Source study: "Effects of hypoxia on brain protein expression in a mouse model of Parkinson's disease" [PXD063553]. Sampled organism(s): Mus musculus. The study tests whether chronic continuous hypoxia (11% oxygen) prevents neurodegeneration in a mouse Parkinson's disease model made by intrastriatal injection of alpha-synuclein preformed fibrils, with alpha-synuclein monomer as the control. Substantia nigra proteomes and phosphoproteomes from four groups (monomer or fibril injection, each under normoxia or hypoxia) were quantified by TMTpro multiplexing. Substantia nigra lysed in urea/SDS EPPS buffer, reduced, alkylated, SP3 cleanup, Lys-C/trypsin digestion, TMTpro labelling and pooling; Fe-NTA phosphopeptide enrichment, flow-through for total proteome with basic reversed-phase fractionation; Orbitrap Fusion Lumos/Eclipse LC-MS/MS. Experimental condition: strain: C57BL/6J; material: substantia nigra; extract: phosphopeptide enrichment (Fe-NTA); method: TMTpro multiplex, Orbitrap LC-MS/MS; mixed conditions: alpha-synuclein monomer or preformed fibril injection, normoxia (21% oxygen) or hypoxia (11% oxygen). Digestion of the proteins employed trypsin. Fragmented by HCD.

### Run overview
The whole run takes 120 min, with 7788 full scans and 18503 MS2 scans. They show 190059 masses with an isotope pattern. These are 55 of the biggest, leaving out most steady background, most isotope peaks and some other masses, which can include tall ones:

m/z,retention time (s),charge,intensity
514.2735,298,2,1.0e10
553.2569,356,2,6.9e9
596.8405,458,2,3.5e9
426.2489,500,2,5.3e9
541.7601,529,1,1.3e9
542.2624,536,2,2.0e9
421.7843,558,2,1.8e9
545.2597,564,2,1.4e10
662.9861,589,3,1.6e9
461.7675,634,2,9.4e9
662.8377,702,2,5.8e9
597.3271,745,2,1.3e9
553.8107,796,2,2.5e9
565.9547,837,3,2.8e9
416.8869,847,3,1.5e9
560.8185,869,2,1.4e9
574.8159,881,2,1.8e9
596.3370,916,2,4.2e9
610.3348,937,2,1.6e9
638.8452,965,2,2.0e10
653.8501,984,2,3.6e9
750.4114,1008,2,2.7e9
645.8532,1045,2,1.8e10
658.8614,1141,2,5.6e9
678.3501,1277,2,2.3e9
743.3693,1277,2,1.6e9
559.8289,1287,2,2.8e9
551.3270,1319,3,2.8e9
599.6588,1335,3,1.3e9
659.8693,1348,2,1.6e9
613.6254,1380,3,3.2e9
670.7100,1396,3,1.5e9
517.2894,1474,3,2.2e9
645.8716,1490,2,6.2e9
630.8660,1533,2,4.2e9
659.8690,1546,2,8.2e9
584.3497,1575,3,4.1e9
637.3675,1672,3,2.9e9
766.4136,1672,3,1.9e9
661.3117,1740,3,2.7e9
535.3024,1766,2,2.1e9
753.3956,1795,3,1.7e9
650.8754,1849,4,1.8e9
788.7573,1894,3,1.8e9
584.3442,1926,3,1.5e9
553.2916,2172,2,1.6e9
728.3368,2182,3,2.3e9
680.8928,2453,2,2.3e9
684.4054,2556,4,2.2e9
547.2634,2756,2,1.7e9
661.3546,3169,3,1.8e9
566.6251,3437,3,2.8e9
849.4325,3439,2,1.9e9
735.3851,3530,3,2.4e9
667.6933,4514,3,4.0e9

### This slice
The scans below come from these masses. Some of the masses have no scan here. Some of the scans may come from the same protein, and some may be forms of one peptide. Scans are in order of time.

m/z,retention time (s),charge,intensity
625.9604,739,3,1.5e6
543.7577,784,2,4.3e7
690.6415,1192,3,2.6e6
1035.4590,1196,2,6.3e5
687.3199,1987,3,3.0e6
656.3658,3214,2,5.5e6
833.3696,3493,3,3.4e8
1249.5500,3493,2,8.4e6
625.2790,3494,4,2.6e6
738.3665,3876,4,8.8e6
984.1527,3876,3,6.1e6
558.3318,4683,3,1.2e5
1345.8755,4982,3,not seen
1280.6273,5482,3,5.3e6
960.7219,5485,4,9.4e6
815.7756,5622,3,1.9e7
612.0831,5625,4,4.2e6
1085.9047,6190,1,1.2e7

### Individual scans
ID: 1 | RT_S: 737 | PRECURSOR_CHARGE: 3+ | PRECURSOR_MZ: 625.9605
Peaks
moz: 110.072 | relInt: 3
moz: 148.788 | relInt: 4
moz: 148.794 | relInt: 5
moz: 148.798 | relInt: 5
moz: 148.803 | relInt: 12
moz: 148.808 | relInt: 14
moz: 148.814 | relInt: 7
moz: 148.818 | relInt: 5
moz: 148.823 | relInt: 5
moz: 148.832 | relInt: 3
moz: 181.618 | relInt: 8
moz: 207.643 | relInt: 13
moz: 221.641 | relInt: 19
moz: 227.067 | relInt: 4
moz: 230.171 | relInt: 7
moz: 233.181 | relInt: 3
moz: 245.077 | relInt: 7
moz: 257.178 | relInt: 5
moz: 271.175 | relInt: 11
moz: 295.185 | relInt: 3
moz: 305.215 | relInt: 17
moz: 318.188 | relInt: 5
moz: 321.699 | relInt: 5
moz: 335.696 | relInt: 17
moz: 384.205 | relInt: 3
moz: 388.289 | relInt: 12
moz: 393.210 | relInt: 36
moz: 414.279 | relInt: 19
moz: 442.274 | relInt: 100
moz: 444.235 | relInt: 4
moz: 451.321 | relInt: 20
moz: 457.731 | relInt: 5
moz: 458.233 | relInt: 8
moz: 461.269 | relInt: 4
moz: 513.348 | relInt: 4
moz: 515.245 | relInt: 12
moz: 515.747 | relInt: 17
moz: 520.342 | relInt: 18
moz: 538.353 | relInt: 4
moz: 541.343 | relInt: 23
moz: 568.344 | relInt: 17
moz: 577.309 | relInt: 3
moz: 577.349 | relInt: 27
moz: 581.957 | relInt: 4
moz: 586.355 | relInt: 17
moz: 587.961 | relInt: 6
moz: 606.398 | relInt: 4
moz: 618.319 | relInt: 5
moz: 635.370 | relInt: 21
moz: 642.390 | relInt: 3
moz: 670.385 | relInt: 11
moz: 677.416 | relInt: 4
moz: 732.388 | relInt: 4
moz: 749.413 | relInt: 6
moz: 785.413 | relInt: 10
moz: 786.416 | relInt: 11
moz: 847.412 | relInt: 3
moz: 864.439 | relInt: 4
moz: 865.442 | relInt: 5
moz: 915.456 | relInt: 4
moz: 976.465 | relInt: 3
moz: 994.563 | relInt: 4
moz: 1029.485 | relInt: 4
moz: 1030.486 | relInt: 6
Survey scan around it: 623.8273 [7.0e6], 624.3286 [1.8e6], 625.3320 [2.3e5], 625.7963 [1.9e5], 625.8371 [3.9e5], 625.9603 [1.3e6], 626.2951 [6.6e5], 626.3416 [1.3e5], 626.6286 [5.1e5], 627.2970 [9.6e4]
Fragment ions:
451.32	y1+ +K[TMTpro]
618.32	y2+ +S[Phospho]
442.27	b1+ +[TMTpro]-H
221.64	b1++
541.34	b2+ +V
271.18	b2++
670.39	b3+ +E
335.70	b3++
785.41	b4+ +D
393.21	b4++
457.73	b5++ +E
1029.49	b6+ +D
515.25	b6++
520.34	y2-H3PO4+
635.37	y3-H3PO4+
318.19	y3-H3PO4++
749.41	y4-H3PO4+
864.44	y5-H3PO4+
384.21	b4-H2O++
414.28	a1+
513.35	a2+
642.39	a3+
227.07	internal ED-H2O
245.08	internal ED
110.07	imm. H
305.22	whole tag
Candidates:
* [TMTpro]-HVEDEDNDS[Phospho]K[TMTpro]: 99%
Protein: Ceramide kinase (Cerk, Q8K4Q7)

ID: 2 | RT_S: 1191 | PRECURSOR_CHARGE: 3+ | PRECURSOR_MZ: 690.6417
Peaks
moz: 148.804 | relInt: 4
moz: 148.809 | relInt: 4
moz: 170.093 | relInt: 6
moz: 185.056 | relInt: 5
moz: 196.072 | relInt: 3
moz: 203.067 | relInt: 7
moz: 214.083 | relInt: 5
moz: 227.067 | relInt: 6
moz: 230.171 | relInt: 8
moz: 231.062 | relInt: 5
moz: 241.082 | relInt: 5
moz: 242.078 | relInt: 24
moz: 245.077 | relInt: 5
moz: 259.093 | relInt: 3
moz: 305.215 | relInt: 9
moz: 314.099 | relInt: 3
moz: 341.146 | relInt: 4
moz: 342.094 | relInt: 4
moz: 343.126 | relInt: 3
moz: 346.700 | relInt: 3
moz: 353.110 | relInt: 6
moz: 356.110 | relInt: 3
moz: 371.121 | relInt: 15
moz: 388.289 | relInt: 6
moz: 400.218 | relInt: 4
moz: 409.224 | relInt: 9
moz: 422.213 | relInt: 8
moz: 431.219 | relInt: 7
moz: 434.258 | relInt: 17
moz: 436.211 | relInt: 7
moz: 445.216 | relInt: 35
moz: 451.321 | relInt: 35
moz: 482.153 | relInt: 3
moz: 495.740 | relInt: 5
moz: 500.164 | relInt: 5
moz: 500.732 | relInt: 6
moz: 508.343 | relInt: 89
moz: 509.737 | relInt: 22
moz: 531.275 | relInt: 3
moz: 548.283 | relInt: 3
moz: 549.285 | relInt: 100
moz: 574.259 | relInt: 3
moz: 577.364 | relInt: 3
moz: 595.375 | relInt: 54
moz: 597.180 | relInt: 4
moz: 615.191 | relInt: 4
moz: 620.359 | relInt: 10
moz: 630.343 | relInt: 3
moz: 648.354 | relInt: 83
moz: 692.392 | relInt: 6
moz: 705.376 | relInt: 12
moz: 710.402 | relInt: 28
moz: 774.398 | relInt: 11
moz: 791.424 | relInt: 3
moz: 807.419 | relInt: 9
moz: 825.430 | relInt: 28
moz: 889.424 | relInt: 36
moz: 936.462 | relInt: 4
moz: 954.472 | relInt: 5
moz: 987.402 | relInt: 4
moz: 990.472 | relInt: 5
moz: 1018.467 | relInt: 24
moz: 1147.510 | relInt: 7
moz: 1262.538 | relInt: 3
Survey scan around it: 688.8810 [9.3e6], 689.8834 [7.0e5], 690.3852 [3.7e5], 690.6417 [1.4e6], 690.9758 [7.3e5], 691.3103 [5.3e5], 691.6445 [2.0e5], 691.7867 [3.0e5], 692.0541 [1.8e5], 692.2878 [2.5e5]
Fragment ions:
451.32	y1+ +K[TMTpro]
508.34	y2+ +G
595.38	y3+ +S
710.40	y4+ +D
825.43	y5+ +D
954.47	y6+ +E
434.26	b1+ +[TMTpro]-E
549.29	b2+ +D
648.35	b3+ +V
705.38	b4+ +G
987.40	b6+ +S[Phospho]D
577.36	y3-H2O+
692.39	y4-H2O+
346.70	y4-H2O++
807.42	y5-H2O+
936.46	y6-H2O+
531.28	b2-H2O+
630.34	b3-H2O+
774.40	b5-H3PO4+
889.42	b6-H3PO4+
1018.47	b7-H3PO4+
1147.51	b8-H3PO4+
1262.54	b9-H3PO4+
620.36	a3+
185.06	internal DS-H2O
203.07	internal DS
227.07	internal DE-H2O
231.06	internal DD
241.08	internal EE-H2O
245.08	internal DE
259.09	internal EE
305.22	whole tag
Candidates:
* [TMTpro]-EDVGS[Phospho]DEEDDSGK[TMTpro]: 99%
Protein: Heat shock protein HSP 90-beta (Hsp90ab1, P11499)

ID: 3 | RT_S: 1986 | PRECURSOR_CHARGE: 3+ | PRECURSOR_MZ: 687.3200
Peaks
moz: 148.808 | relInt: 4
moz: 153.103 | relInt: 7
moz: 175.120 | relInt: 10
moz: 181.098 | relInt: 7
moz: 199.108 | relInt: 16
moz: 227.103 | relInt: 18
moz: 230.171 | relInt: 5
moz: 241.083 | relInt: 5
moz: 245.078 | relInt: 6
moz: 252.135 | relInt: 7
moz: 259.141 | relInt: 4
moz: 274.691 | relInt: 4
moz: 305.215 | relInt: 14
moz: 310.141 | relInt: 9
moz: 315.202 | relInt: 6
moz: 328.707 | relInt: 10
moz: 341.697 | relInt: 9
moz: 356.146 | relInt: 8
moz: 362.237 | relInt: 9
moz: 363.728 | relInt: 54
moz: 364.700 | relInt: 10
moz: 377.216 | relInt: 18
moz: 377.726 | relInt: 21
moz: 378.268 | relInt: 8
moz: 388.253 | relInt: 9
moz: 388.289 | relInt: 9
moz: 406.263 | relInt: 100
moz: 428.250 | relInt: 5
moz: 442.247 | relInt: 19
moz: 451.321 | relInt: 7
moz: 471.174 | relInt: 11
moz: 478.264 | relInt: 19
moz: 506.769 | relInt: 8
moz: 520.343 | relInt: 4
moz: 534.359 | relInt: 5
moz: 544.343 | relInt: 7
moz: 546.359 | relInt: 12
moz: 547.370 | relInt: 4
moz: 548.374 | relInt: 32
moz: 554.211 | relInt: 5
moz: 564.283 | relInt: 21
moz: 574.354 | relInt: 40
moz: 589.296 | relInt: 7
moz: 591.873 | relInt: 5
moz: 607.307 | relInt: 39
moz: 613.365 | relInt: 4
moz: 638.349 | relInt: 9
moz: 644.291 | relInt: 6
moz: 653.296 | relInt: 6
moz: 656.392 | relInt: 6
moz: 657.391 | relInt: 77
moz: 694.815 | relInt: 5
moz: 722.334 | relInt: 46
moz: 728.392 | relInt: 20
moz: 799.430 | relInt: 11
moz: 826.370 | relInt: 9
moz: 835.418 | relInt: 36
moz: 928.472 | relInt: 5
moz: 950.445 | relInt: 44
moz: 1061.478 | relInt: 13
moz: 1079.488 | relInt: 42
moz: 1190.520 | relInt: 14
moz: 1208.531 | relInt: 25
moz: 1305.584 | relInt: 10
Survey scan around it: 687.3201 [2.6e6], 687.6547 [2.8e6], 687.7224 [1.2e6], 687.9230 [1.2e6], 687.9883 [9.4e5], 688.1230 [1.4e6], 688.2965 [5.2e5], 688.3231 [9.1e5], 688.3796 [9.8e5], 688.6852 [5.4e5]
Fragment ions:
175.12	y1+ +R
377.22	y3+ +TT
478.26	y4+ +T
607.31	y5+ +E
722.33	y6+ +D
835.42	y7+ +L
950.45	y8+ +D
1079.49	y9+ +E
1208.53	y10+ +E
1305.58	y11+ +P
653.30	y11++
406.26	b1+ +[TMTpro]-T
574.35	b3+ +PA
259.14	y2-NH3+
589.30	y5-H2O+
1061.48	y9-H2O+
1190.52	y10-H2O+
644.29	y11-H2O++
694.82	y12-H3PO4++
657.39	b4-H3PO4+
378.27	a1+
546.36	a3+
199.11	internal PE-CO
227.10	internal PE
245.08	internal ED
356.15	internal PEE
471.17	internal PEED
305.22	whole tag
Candidates:
* [TMTpro]-TPAT[Phospho]PEEDLDETTTR: 99%
Protein: Janus kinase and microtubule interacting protein 1 (Jakmip1, D3Z4U5)

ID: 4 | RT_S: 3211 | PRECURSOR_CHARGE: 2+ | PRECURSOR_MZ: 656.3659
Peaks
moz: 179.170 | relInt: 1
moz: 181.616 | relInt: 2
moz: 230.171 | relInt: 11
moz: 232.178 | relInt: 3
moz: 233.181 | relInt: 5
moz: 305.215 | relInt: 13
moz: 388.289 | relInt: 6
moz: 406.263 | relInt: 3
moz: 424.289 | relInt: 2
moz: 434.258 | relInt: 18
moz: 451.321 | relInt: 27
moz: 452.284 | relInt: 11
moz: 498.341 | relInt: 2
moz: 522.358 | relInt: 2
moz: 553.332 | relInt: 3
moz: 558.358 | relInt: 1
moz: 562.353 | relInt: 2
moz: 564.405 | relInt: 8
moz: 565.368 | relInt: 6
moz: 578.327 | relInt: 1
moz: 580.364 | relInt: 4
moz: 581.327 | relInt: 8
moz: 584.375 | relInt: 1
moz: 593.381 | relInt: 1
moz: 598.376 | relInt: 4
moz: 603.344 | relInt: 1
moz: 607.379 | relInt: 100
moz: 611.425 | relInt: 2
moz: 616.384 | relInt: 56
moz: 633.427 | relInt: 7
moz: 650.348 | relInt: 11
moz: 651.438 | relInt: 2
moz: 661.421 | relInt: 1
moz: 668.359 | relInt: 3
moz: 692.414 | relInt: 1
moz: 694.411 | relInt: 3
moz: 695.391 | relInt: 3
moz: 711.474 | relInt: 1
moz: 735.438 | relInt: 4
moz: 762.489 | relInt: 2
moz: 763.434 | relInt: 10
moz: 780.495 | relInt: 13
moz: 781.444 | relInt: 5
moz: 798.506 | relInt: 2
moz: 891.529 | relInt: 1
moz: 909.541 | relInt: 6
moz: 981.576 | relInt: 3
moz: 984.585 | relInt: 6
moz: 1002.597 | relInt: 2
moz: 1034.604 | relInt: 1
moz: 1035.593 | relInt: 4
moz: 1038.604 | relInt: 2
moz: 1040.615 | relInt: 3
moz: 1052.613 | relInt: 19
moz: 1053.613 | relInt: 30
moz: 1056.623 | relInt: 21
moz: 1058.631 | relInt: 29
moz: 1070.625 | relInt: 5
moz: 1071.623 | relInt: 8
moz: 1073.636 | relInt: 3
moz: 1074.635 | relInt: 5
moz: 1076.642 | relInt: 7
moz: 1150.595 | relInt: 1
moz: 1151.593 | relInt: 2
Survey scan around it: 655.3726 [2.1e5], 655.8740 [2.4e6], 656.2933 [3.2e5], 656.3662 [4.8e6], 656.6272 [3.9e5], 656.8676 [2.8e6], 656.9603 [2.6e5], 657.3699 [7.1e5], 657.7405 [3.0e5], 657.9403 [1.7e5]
Fragment ions: none
Candidates: no reliable match

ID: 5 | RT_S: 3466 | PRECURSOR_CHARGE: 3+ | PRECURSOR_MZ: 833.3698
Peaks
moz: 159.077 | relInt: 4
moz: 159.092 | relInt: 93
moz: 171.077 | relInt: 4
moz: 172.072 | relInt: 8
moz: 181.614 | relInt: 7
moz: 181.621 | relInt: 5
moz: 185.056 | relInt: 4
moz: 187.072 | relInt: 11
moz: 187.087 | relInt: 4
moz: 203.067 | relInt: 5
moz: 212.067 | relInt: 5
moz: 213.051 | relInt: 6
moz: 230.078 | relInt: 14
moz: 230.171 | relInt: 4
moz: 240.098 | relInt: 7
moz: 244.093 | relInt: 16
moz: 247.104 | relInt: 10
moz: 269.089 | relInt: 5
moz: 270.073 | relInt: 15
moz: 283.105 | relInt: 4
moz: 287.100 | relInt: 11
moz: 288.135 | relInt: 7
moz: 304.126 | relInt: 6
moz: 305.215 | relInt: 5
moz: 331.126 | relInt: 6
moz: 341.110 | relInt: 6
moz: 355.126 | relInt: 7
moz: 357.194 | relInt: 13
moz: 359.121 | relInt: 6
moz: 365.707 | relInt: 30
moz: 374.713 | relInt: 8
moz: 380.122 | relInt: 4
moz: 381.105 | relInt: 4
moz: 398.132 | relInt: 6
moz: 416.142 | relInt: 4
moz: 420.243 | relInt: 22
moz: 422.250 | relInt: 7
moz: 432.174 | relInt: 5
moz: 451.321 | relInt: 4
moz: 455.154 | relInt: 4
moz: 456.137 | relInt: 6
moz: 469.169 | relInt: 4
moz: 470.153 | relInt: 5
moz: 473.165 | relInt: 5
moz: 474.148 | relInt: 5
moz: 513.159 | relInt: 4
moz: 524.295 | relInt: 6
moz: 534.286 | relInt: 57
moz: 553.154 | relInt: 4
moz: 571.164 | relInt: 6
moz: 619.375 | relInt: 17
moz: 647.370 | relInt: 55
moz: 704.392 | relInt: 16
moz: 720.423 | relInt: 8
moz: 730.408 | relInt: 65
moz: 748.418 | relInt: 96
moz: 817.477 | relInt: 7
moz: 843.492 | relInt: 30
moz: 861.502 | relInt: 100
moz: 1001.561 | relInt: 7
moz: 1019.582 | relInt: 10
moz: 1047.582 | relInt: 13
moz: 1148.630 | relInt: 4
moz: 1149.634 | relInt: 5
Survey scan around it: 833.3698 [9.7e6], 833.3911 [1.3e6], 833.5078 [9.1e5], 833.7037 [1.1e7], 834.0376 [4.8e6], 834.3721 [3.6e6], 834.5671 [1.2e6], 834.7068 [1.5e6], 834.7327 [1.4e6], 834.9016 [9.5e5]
Fragment ions:
247.10	y2+ +NN
304.13	y3+ +G
420.24	b1+ +[TMTpro]-D
534.29	b2+ +N
647.37	b3+ +L
748.42	b4+ +T
861.50	b5+ +L
1047.58	b6+ +W
1148.63	b7+ +T
230.08	y2-NH3+
287.10	y3-NH3+
416.14	y4-NH3+
473.17	y5-NH3+
730.41	b4-H2O+
843.49	b5-H2O+
619.38	a3+
720.42	a4+
1019.58	a6+
159.08	internal GE-CO
172.07	internal GN
185.06	internal SD-H2O
187.07	internal GE
203.07	internal SD
244.09	internal DQ
288.14	internal WT
331.13	internal SDQ
359.12	internal QDD
432.17	internal TSDQ
474.15	internal QDDD
159.09	imm. W
305.22	whole tag
1149.63	b7+ M+1
Candidates:
* [TMTpro]-DNLTLWTSDQQDDDGGEGNN: 90%
Protein: 14-3-3 protein gamma (Ywhag, P61982)

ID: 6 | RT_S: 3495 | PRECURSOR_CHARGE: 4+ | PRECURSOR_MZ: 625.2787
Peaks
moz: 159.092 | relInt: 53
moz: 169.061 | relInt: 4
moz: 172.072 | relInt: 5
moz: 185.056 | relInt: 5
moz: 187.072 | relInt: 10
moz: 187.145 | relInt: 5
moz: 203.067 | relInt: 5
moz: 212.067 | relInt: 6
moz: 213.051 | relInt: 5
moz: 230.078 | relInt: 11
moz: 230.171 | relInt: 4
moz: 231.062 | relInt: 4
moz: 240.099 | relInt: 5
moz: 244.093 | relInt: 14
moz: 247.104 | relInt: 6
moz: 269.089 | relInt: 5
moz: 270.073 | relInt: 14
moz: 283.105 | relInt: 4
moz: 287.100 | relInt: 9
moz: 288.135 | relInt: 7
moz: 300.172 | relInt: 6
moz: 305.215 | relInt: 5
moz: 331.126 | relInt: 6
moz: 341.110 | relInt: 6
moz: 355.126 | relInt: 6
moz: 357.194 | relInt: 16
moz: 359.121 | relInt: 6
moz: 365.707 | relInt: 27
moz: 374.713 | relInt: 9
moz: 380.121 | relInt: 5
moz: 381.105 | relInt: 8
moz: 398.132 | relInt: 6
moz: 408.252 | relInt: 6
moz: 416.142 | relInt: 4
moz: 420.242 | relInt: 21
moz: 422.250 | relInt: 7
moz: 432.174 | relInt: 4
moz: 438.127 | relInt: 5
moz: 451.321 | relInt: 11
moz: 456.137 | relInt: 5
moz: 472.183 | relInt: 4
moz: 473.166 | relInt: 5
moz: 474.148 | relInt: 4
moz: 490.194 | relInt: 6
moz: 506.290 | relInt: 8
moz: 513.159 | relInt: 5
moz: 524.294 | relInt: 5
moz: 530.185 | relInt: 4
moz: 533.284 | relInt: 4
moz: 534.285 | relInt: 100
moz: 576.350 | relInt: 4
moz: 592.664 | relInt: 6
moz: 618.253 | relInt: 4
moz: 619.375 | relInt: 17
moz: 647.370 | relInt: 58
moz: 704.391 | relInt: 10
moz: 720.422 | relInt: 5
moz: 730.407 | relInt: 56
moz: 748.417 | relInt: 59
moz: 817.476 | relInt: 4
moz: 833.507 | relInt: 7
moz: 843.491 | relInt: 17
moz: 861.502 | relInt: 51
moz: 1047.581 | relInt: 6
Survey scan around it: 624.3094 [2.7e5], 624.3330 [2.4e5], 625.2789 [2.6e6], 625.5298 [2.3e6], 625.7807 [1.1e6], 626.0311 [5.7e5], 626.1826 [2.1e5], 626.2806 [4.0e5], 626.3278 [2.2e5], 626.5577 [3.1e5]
Same neutral mass as scan 5, in a different charge state and at about the same time. Recurring here: that scan's b1+, b2+, b3+, b4+, b5+, b6+ and y2+.
Fragment ions:
247.10	y2+ +NN
490.19	y5+ +GEG
420.24	b1+ +[TMTpro]-D
534.29	b2+ +N
647.37	b3+ +L
748.42	b4+ +T
861.50	b5+ +L
1047.58	b6+ +W
230.08	y2-NH3+
287.10	y3-NH3+
416.14	y4-NH3+
472.18	y5-H2O+
473.17	y5-NH3+
530.19	y6-NH3+
730.41	b4-H2O+
843.49	b5-H2O+
506.29	a2+
619.38	a3+
720.42	a4+
833.51	a5+
169.06	internal GE-H2O
172.07	internal GN
185.06	internal SD-H2O
187.07	internal GE
203.07	internal SD
231.06	internal DD
244.09	internal DQ
288.14	internal WT
300.17	internal LW
331.13	internal SDQ
359.12	internal QDD
432.17	internal TSDQ
474.15	internal QDDD
159.09	imm. W
305.22	whole tag
Candidates:
* [TMTpro]-DNLTLWTSDQQDDDGGEGNN: 90%
Protein: 14-3-3 protein gamma (Ywhag, P61982)

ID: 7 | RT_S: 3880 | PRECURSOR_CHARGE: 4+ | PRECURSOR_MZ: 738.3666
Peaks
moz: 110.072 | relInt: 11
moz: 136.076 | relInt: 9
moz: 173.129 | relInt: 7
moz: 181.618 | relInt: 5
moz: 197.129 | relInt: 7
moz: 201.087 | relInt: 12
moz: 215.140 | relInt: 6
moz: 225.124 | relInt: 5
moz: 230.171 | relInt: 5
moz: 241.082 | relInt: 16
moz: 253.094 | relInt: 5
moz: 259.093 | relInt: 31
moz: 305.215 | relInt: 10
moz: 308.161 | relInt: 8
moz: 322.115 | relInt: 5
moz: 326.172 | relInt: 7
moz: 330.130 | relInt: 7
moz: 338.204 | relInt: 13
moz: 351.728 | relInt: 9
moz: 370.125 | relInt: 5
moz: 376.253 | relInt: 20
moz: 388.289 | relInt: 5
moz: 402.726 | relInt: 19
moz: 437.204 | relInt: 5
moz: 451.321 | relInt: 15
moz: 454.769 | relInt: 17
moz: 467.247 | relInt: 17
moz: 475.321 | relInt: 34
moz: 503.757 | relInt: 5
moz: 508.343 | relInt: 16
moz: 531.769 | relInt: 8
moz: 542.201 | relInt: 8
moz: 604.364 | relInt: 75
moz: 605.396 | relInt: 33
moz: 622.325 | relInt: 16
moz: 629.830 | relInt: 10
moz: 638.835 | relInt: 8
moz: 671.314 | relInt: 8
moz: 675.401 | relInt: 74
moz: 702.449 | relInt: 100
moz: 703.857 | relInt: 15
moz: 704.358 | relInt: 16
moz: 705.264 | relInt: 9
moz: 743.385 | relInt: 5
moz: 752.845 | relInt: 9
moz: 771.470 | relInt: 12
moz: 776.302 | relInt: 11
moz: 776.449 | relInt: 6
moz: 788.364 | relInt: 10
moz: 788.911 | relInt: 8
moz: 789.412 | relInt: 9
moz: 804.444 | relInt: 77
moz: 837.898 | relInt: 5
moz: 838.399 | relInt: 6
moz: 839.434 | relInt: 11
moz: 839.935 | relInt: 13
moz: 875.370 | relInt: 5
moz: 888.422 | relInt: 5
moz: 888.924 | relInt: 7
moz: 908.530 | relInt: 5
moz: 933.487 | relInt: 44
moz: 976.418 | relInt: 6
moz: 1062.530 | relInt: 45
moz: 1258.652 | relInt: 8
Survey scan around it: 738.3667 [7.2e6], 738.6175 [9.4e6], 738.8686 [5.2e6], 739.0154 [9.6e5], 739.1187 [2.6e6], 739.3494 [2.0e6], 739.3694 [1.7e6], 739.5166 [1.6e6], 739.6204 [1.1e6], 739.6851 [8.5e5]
Fragment ions:
451.32	y1+ +K[TMTpro]
508.34	y2+ +G
605.40	y3+ +P
702.45	y4+ +P
351.73	y4++
503.76	y6++ +HS[Phospho]
671.31	y9++ +GYD
752.85	y10++ +Y
788.36	y11++ +A
837.90	y12++ +V
888.42	y13++ +T
376.25	b1+ +[TMTpro]-A
475.32	b2+ +V
604.36	b3+ +E
675.40	b4+ +A
804.44	b5+ +E
933.49	b6+ +E
1062.53	b7+ +E
771.47	y5-H3PO4+
908.53	y6-H3PO4+
454.77	y6-H3PO4++
622.33	y9-H3PO4++
703.86	y10-H3PO4++
788.91	y12-H3PO4++
839.43	y13-H3PO4++
1258.65	b9-H2O+
776.45	a5+
197.13	internal LT-H2O
201.09	internal EA
215.14	internal LT
241.08	internal EE-H2O
253.09	internal DH
259.09	internal EE
330.13	internal EAE
110.07	imm. H
136.08	imm. Y
305.22	whole tag
704.36	y10-H3PO4++ M+1
789.41	y12-H3PO4++ M+1
838.40	y12++ M+1
839.94	y13-H3PO4++ M+1
888.92	y13++ M+1
Candidates:
* [TMTpro]-AVEAEEELTVAYGYDHS[Phospho]PPGK[TMTpro]: 99%
Protein: Histone-lysine N-methyltransferase SETD7 (Setd7, Q8VHL1)

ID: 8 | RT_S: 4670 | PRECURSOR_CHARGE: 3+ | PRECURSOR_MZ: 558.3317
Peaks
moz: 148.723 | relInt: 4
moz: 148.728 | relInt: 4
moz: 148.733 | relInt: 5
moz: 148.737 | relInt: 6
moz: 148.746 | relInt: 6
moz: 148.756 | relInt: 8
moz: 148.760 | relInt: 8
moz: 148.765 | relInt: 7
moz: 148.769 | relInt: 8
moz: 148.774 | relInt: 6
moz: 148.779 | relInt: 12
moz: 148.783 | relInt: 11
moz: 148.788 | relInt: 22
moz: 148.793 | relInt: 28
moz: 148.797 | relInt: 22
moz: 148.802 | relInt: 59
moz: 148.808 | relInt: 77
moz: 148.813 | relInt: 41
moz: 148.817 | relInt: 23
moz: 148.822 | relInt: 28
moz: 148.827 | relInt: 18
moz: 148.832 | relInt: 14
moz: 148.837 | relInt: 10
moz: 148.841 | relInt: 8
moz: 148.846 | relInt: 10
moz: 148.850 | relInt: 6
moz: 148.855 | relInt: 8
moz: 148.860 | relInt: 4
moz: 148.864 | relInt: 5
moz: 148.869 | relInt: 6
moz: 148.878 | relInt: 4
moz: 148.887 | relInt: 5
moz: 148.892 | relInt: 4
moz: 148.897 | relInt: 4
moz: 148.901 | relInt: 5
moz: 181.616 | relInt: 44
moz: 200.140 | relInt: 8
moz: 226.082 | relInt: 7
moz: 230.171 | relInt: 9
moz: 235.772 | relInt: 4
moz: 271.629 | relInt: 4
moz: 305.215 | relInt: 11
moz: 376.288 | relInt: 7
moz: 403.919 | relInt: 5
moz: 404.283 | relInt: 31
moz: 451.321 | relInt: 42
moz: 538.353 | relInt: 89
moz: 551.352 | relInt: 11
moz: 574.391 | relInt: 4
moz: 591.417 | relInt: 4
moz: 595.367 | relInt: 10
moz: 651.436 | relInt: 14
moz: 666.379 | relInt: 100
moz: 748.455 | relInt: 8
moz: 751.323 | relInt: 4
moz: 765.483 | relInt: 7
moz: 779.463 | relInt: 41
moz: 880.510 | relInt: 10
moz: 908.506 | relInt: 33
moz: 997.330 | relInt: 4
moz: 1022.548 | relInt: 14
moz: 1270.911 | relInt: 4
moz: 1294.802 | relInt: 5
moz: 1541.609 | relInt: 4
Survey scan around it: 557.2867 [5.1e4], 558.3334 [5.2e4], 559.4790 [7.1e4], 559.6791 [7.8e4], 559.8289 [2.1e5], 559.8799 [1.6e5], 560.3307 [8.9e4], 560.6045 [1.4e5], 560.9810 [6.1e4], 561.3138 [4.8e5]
Fragment ions:
451.32	y1+ +K[TMTpro]
538.35	y2+ +S
651.44	y3+ +L
765.48	y4+ +N
404.28	b1+ +[TMTpro]-V
551.35	b2+ +F
666.38	b3+ +D
779.46	b4+ +L
908.51	b5+ +E
1022.55	b6+ +N
748.46	y4-NH3+
376.29	a1+
880.51	a5+
305.22	whole tag
Candidates:
* [TMTpro]-VFDLENLSK[TMTpro]: 99%
Protein: Aspartoacylase (Aspa, Q8R3P0)

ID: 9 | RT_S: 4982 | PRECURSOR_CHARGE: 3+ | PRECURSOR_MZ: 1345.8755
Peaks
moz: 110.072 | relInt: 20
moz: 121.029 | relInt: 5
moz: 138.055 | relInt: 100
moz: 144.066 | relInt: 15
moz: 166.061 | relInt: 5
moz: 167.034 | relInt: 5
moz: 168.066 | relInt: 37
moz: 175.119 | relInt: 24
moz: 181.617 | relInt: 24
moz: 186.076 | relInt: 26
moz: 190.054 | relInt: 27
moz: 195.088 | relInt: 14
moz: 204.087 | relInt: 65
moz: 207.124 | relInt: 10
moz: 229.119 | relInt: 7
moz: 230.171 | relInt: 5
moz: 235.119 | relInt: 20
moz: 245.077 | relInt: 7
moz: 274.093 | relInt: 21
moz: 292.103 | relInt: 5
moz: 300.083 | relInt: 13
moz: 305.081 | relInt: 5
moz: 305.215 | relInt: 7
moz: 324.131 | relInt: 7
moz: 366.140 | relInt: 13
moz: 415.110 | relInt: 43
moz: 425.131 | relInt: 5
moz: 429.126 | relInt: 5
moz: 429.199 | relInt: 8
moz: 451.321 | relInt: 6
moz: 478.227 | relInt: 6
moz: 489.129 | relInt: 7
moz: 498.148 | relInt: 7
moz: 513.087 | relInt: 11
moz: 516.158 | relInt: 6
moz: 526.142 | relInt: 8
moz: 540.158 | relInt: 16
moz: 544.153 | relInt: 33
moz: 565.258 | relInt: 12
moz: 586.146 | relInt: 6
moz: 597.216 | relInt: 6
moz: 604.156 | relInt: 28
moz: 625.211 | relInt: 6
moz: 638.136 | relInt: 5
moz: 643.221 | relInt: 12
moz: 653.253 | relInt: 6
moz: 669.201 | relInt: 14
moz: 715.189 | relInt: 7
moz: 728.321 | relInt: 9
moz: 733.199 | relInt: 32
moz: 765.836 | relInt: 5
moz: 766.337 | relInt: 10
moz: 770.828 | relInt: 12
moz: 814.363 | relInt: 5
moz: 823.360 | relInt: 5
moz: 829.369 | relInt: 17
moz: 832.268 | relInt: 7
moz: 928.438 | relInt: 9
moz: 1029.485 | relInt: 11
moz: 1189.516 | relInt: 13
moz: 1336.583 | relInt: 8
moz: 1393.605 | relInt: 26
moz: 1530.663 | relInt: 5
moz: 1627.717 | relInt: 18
Fragment ions:
175.12	y1+ +R
478.23	y4+ +STD
565.26	y5+ +S
728.32	y6+ +Y
829.37	y7+ +T
928.44	y8+ +V
1029.49	y9+ +T
1189.52	y10+ +C[Carbamidomethyl]
1336.58	y11+ +F
1393.61	y12+ +G
1530.66	y13+ +H
765.84	y13++
1627.72	y14+ +P
814.36	y14++
190.05	b1+ +[Acetyl]-M[Oxidation]
305.08	b2+ +D
489.13	b4-H3PO4+
604.16	b5-H3PO4+
638.14	b5-CH4SO+
733.20	b6-H3PO4+
832.27	b7-H3PO4+
324.13	internal EGH
429.20	internal VEEA
513.09	internal DS[Phospho]DD
110.07	imm. H
766.34	y13++ M+1
Candidates:
* [Acetyl]-M[Oxidation]DS[Phospho]DDEVVEEAVEGHLDDDGLPHGFC[Carbamidomethyl]TVTYSSTDR: 99%
Protein: Histone-lysine N-methyltransferase SETD7 (Setd7, Q8VHL1)

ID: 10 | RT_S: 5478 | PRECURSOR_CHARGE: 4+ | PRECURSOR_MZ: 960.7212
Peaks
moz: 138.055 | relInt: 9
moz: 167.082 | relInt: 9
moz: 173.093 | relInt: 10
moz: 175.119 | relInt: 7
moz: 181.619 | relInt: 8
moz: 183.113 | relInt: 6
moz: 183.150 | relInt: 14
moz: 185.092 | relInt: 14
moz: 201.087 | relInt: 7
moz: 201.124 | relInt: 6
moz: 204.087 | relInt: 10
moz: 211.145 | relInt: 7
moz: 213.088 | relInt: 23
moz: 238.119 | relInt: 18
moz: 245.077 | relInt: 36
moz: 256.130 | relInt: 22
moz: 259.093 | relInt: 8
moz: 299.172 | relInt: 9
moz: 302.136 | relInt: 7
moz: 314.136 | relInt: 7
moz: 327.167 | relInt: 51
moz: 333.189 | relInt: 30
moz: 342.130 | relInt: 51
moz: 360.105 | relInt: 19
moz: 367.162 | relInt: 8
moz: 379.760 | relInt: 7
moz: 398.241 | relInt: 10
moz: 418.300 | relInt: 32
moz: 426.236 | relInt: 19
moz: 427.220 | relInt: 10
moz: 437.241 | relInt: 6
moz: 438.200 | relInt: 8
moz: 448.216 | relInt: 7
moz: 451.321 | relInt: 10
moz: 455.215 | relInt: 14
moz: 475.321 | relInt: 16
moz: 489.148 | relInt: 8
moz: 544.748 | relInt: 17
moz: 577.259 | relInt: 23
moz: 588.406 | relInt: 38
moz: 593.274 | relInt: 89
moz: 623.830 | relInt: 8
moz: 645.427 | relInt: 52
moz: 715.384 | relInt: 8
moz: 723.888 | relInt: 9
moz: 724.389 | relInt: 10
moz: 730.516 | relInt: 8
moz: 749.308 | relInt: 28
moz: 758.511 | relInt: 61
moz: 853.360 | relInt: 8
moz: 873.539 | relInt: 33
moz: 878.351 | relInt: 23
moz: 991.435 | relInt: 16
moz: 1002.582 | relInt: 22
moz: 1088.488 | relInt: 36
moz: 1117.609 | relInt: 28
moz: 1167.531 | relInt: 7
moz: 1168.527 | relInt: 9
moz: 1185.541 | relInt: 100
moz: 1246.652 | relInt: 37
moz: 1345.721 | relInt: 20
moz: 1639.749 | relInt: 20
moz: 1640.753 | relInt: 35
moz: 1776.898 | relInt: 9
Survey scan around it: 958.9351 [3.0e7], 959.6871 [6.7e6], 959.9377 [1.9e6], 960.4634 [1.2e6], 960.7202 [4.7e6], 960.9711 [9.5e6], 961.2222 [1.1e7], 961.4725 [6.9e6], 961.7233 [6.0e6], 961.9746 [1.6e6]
Fragment ions:
175.12	y1+ +R
333.19	y3+ +AS
448.22	y4+ +D
577.26	y5+ +E
749.31	y7+ +GD
878.35	y8+ +E
991.44	y9+ +L
1088.49	y10+ +P
544.75	y10++
1185.54	y11+ +P
593.27	y11++
1639.75	y15+
418.30	b1+ +[TMTpro]-L
475.32	b2+ +G
588.41	b3+ +L
645.43	b4+ +G
758.51	b5+ +I
873.54	b6+ +D
1002.58	b7+ +E
1117.61	b8+ +D
1246.65	b9+ +E
1345.72	b10+ +V
1167.53	y11-H2O+
730.52	a5+
167.08	internal PS-H2O
173.09	internal TA
183.11	internal VT-H2O
183.15	internal IP-CO
185.09	internal PS
201.09	internal AE
201.12	internal VT
211.15	internal IP
213.09	internal PD
238.12	internal PSA-H2O
245.08	internal DE
256.13	internal PSA
259.09	internal EE
302.14	internal TAE
314.14	internal EPS
327.17	internal PSAA
342.13	internal PDE
360.11	internal DED
426.24	internal PSAAV
437.24	internal EIPP
455.22	internal PDEI
489.15	internal DEDE
1168.53	y11-H2O+ M+1
1640.75	y15+ M+1
Candidates:
* [TMTpro]-LGLGIDEDEVTAEEPSAAVPDEIPPLEGDEDASR: 99%
Protein: Heat shock protein HSP 90-beta (Hsp90ab1, P11499)

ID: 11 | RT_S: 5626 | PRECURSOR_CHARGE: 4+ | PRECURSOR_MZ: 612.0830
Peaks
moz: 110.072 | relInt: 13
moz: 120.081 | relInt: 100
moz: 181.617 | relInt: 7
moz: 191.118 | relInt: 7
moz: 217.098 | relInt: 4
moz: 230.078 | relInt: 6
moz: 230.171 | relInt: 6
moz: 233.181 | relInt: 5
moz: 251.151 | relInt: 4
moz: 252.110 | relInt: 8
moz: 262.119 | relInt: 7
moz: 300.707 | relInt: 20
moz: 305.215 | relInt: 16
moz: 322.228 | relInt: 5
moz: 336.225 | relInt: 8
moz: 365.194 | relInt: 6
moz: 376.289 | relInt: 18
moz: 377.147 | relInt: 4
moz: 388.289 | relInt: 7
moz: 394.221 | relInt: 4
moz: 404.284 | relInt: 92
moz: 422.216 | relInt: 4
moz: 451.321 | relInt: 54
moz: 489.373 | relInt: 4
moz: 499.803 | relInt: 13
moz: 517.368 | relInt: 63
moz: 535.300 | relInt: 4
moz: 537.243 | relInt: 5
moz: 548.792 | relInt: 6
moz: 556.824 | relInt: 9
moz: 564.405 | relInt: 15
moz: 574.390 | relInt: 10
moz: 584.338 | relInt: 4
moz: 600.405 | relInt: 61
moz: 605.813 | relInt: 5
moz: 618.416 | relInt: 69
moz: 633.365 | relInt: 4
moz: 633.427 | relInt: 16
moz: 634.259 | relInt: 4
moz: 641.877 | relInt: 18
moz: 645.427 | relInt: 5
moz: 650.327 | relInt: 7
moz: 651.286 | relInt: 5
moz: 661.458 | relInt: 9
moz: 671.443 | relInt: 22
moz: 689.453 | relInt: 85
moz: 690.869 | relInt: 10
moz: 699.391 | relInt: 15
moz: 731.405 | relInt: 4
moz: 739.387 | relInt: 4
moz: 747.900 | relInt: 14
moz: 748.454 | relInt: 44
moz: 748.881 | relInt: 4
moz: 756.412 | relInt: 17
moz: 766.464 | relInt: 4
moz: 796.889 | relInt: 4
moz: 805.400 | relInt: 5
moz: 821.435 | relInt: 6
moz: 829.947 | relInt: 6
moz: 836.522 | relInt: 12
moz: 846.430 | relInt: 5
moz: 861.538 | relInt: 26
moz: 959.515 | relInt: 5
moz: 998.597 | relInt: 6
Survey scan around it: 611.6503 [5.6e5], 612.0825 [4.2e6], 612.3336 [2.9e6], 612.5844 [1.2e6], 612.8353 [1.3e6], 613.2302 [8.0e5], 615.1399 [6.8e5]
Fragment ions:
451.32	y1+ +K[TMTpro]
564.41	y2+ +L
731.41	y3+ +S[Phospho]
846.43	y4+ +D
959.52	y5+ +L
548.79	y6++ +H
605.81	y7++ +N
690.87	y9++ +GL
805.40	y11++ +ND
404.28	b1+ +[TMTpro]-V
517.37	b2+ +I
618.42	b3+ +T
689.45	b4+ +A
836.52	b5+ +F
633.43	y3-H3PO4+
748.45	y4-H3PO4+
861.54	y5-H3PO4+
998.60	y6-H3PO4+
499.80	y6-H3PO4++
556.82	y7-H3PO4++
641.88	y9-H3PO4++
699.39	y10-H3PO4++
756.41	y11-H3PO4++
796.89	y11-NH3++
829.95	y12-H3PO4++
600.41	b3-H2O+
671.44	b4-H2O+
376.29	a1+
489.37	a2+
661.46	a4+
230.08	internal ND
251.15	internal HL
252.11	internal NH
262.12	internal FN
365.19	internal LNH
377.15	internal FND
422.22	internal GLNH
110.07	imm. H
120.08	imm. F
305.22	whole tag
Candidates:
* [TMTpro]-VITAFNDGLNHLDS[Phospho]LK[TMTpro]: 99%
Protein: Beta-globin (Hbb-bs, A8DUK4)

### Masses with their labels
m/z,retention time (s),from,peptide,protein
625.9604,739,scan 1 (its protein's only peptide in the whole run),[TMTpro]-HVEDEDNDS[Phospho]K[TMTpro],Cerk (rests on one peptide)
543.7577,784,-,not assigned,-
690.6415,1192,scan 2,[TMTpro]-EDVGS[Phospho]DEEDDSGK[TMTpro],Hsp90ab1
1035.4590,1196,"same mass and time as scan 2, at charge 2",[TMTpro]-EDVGS[Phospho]DEEDDSGK[TMTpro],Hsp90ab1
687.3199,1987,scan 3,[TMTpro]-TPAT[Phospho]PEEDLDETTTR,Jakmip1
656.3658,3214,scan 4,not assigned,-
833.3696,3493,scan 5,[TMTpro]-DNLTLWTSDQQDDDGGEGNN,Ywhag
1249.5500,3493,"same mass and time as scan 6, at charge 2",[TMTpro]-DNLTLWTSDQQDDDGGEGNN,Ywhag
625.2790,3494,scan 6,[TMTpro]-DNLTLWTSDQQDDDGGEGNN,Ywhag
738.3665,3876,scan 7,[TMTpro]-AVEAEEELTVAYGYDHS[Phospho]PPGK[TMTpro],Setd7
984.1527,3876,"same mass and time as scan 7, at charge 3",[TMTpro]-AVEAEEELTVAYGYDHS[Phospho]PPGK[TMTpro],Setd7
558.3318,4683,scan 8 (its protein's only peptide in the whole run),[TMTpro]-VFDLENLSK[TMTpro],Aspa (rests on one peptide)
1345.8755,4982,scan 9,[Acetyl]-M[Oxidation]DS[Phospho]DDEVVEEAVEGHLDDDGLPHGFC[Carbamidomethyl]TVTYSSTDR,Setd7
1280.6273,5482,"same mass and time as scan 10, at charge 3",[TMTpro]-LGLGIDEDEVTAEEPSAAVPDEIPPLEGDEDASR,Hsp90ab1
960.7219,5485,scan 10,[TMTpro]-LGLGIDEDEVTAEEPSAAVPDEIPPLEGDEDASR,Hsp90ab1
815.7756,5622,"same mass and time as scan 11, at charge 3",[TMTpro]-VITAFNDGLNHLDS[Phospho]LK[TMTpro],Hbb-bs
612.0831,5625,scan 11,[TMTpro]-VITAFNDGLNHLDS[Phospho]LK[TMTpro],Hbb-bs
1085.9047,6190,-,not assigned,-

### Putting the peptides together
- Scans 2 and 10: 2 peptides of Heat shock protein HSP 90-beta (Hsp90ab1, P11499). These scans cover residues 251-263 and 686-719 of its 724 residues.
- Scans 7 and 9: 2 peptides of Histone-lysine N-methyltransferase SETD7 (Setd7, Q8VHL1). These scans cover residues 1-35 and 324-344 of its 366 residues.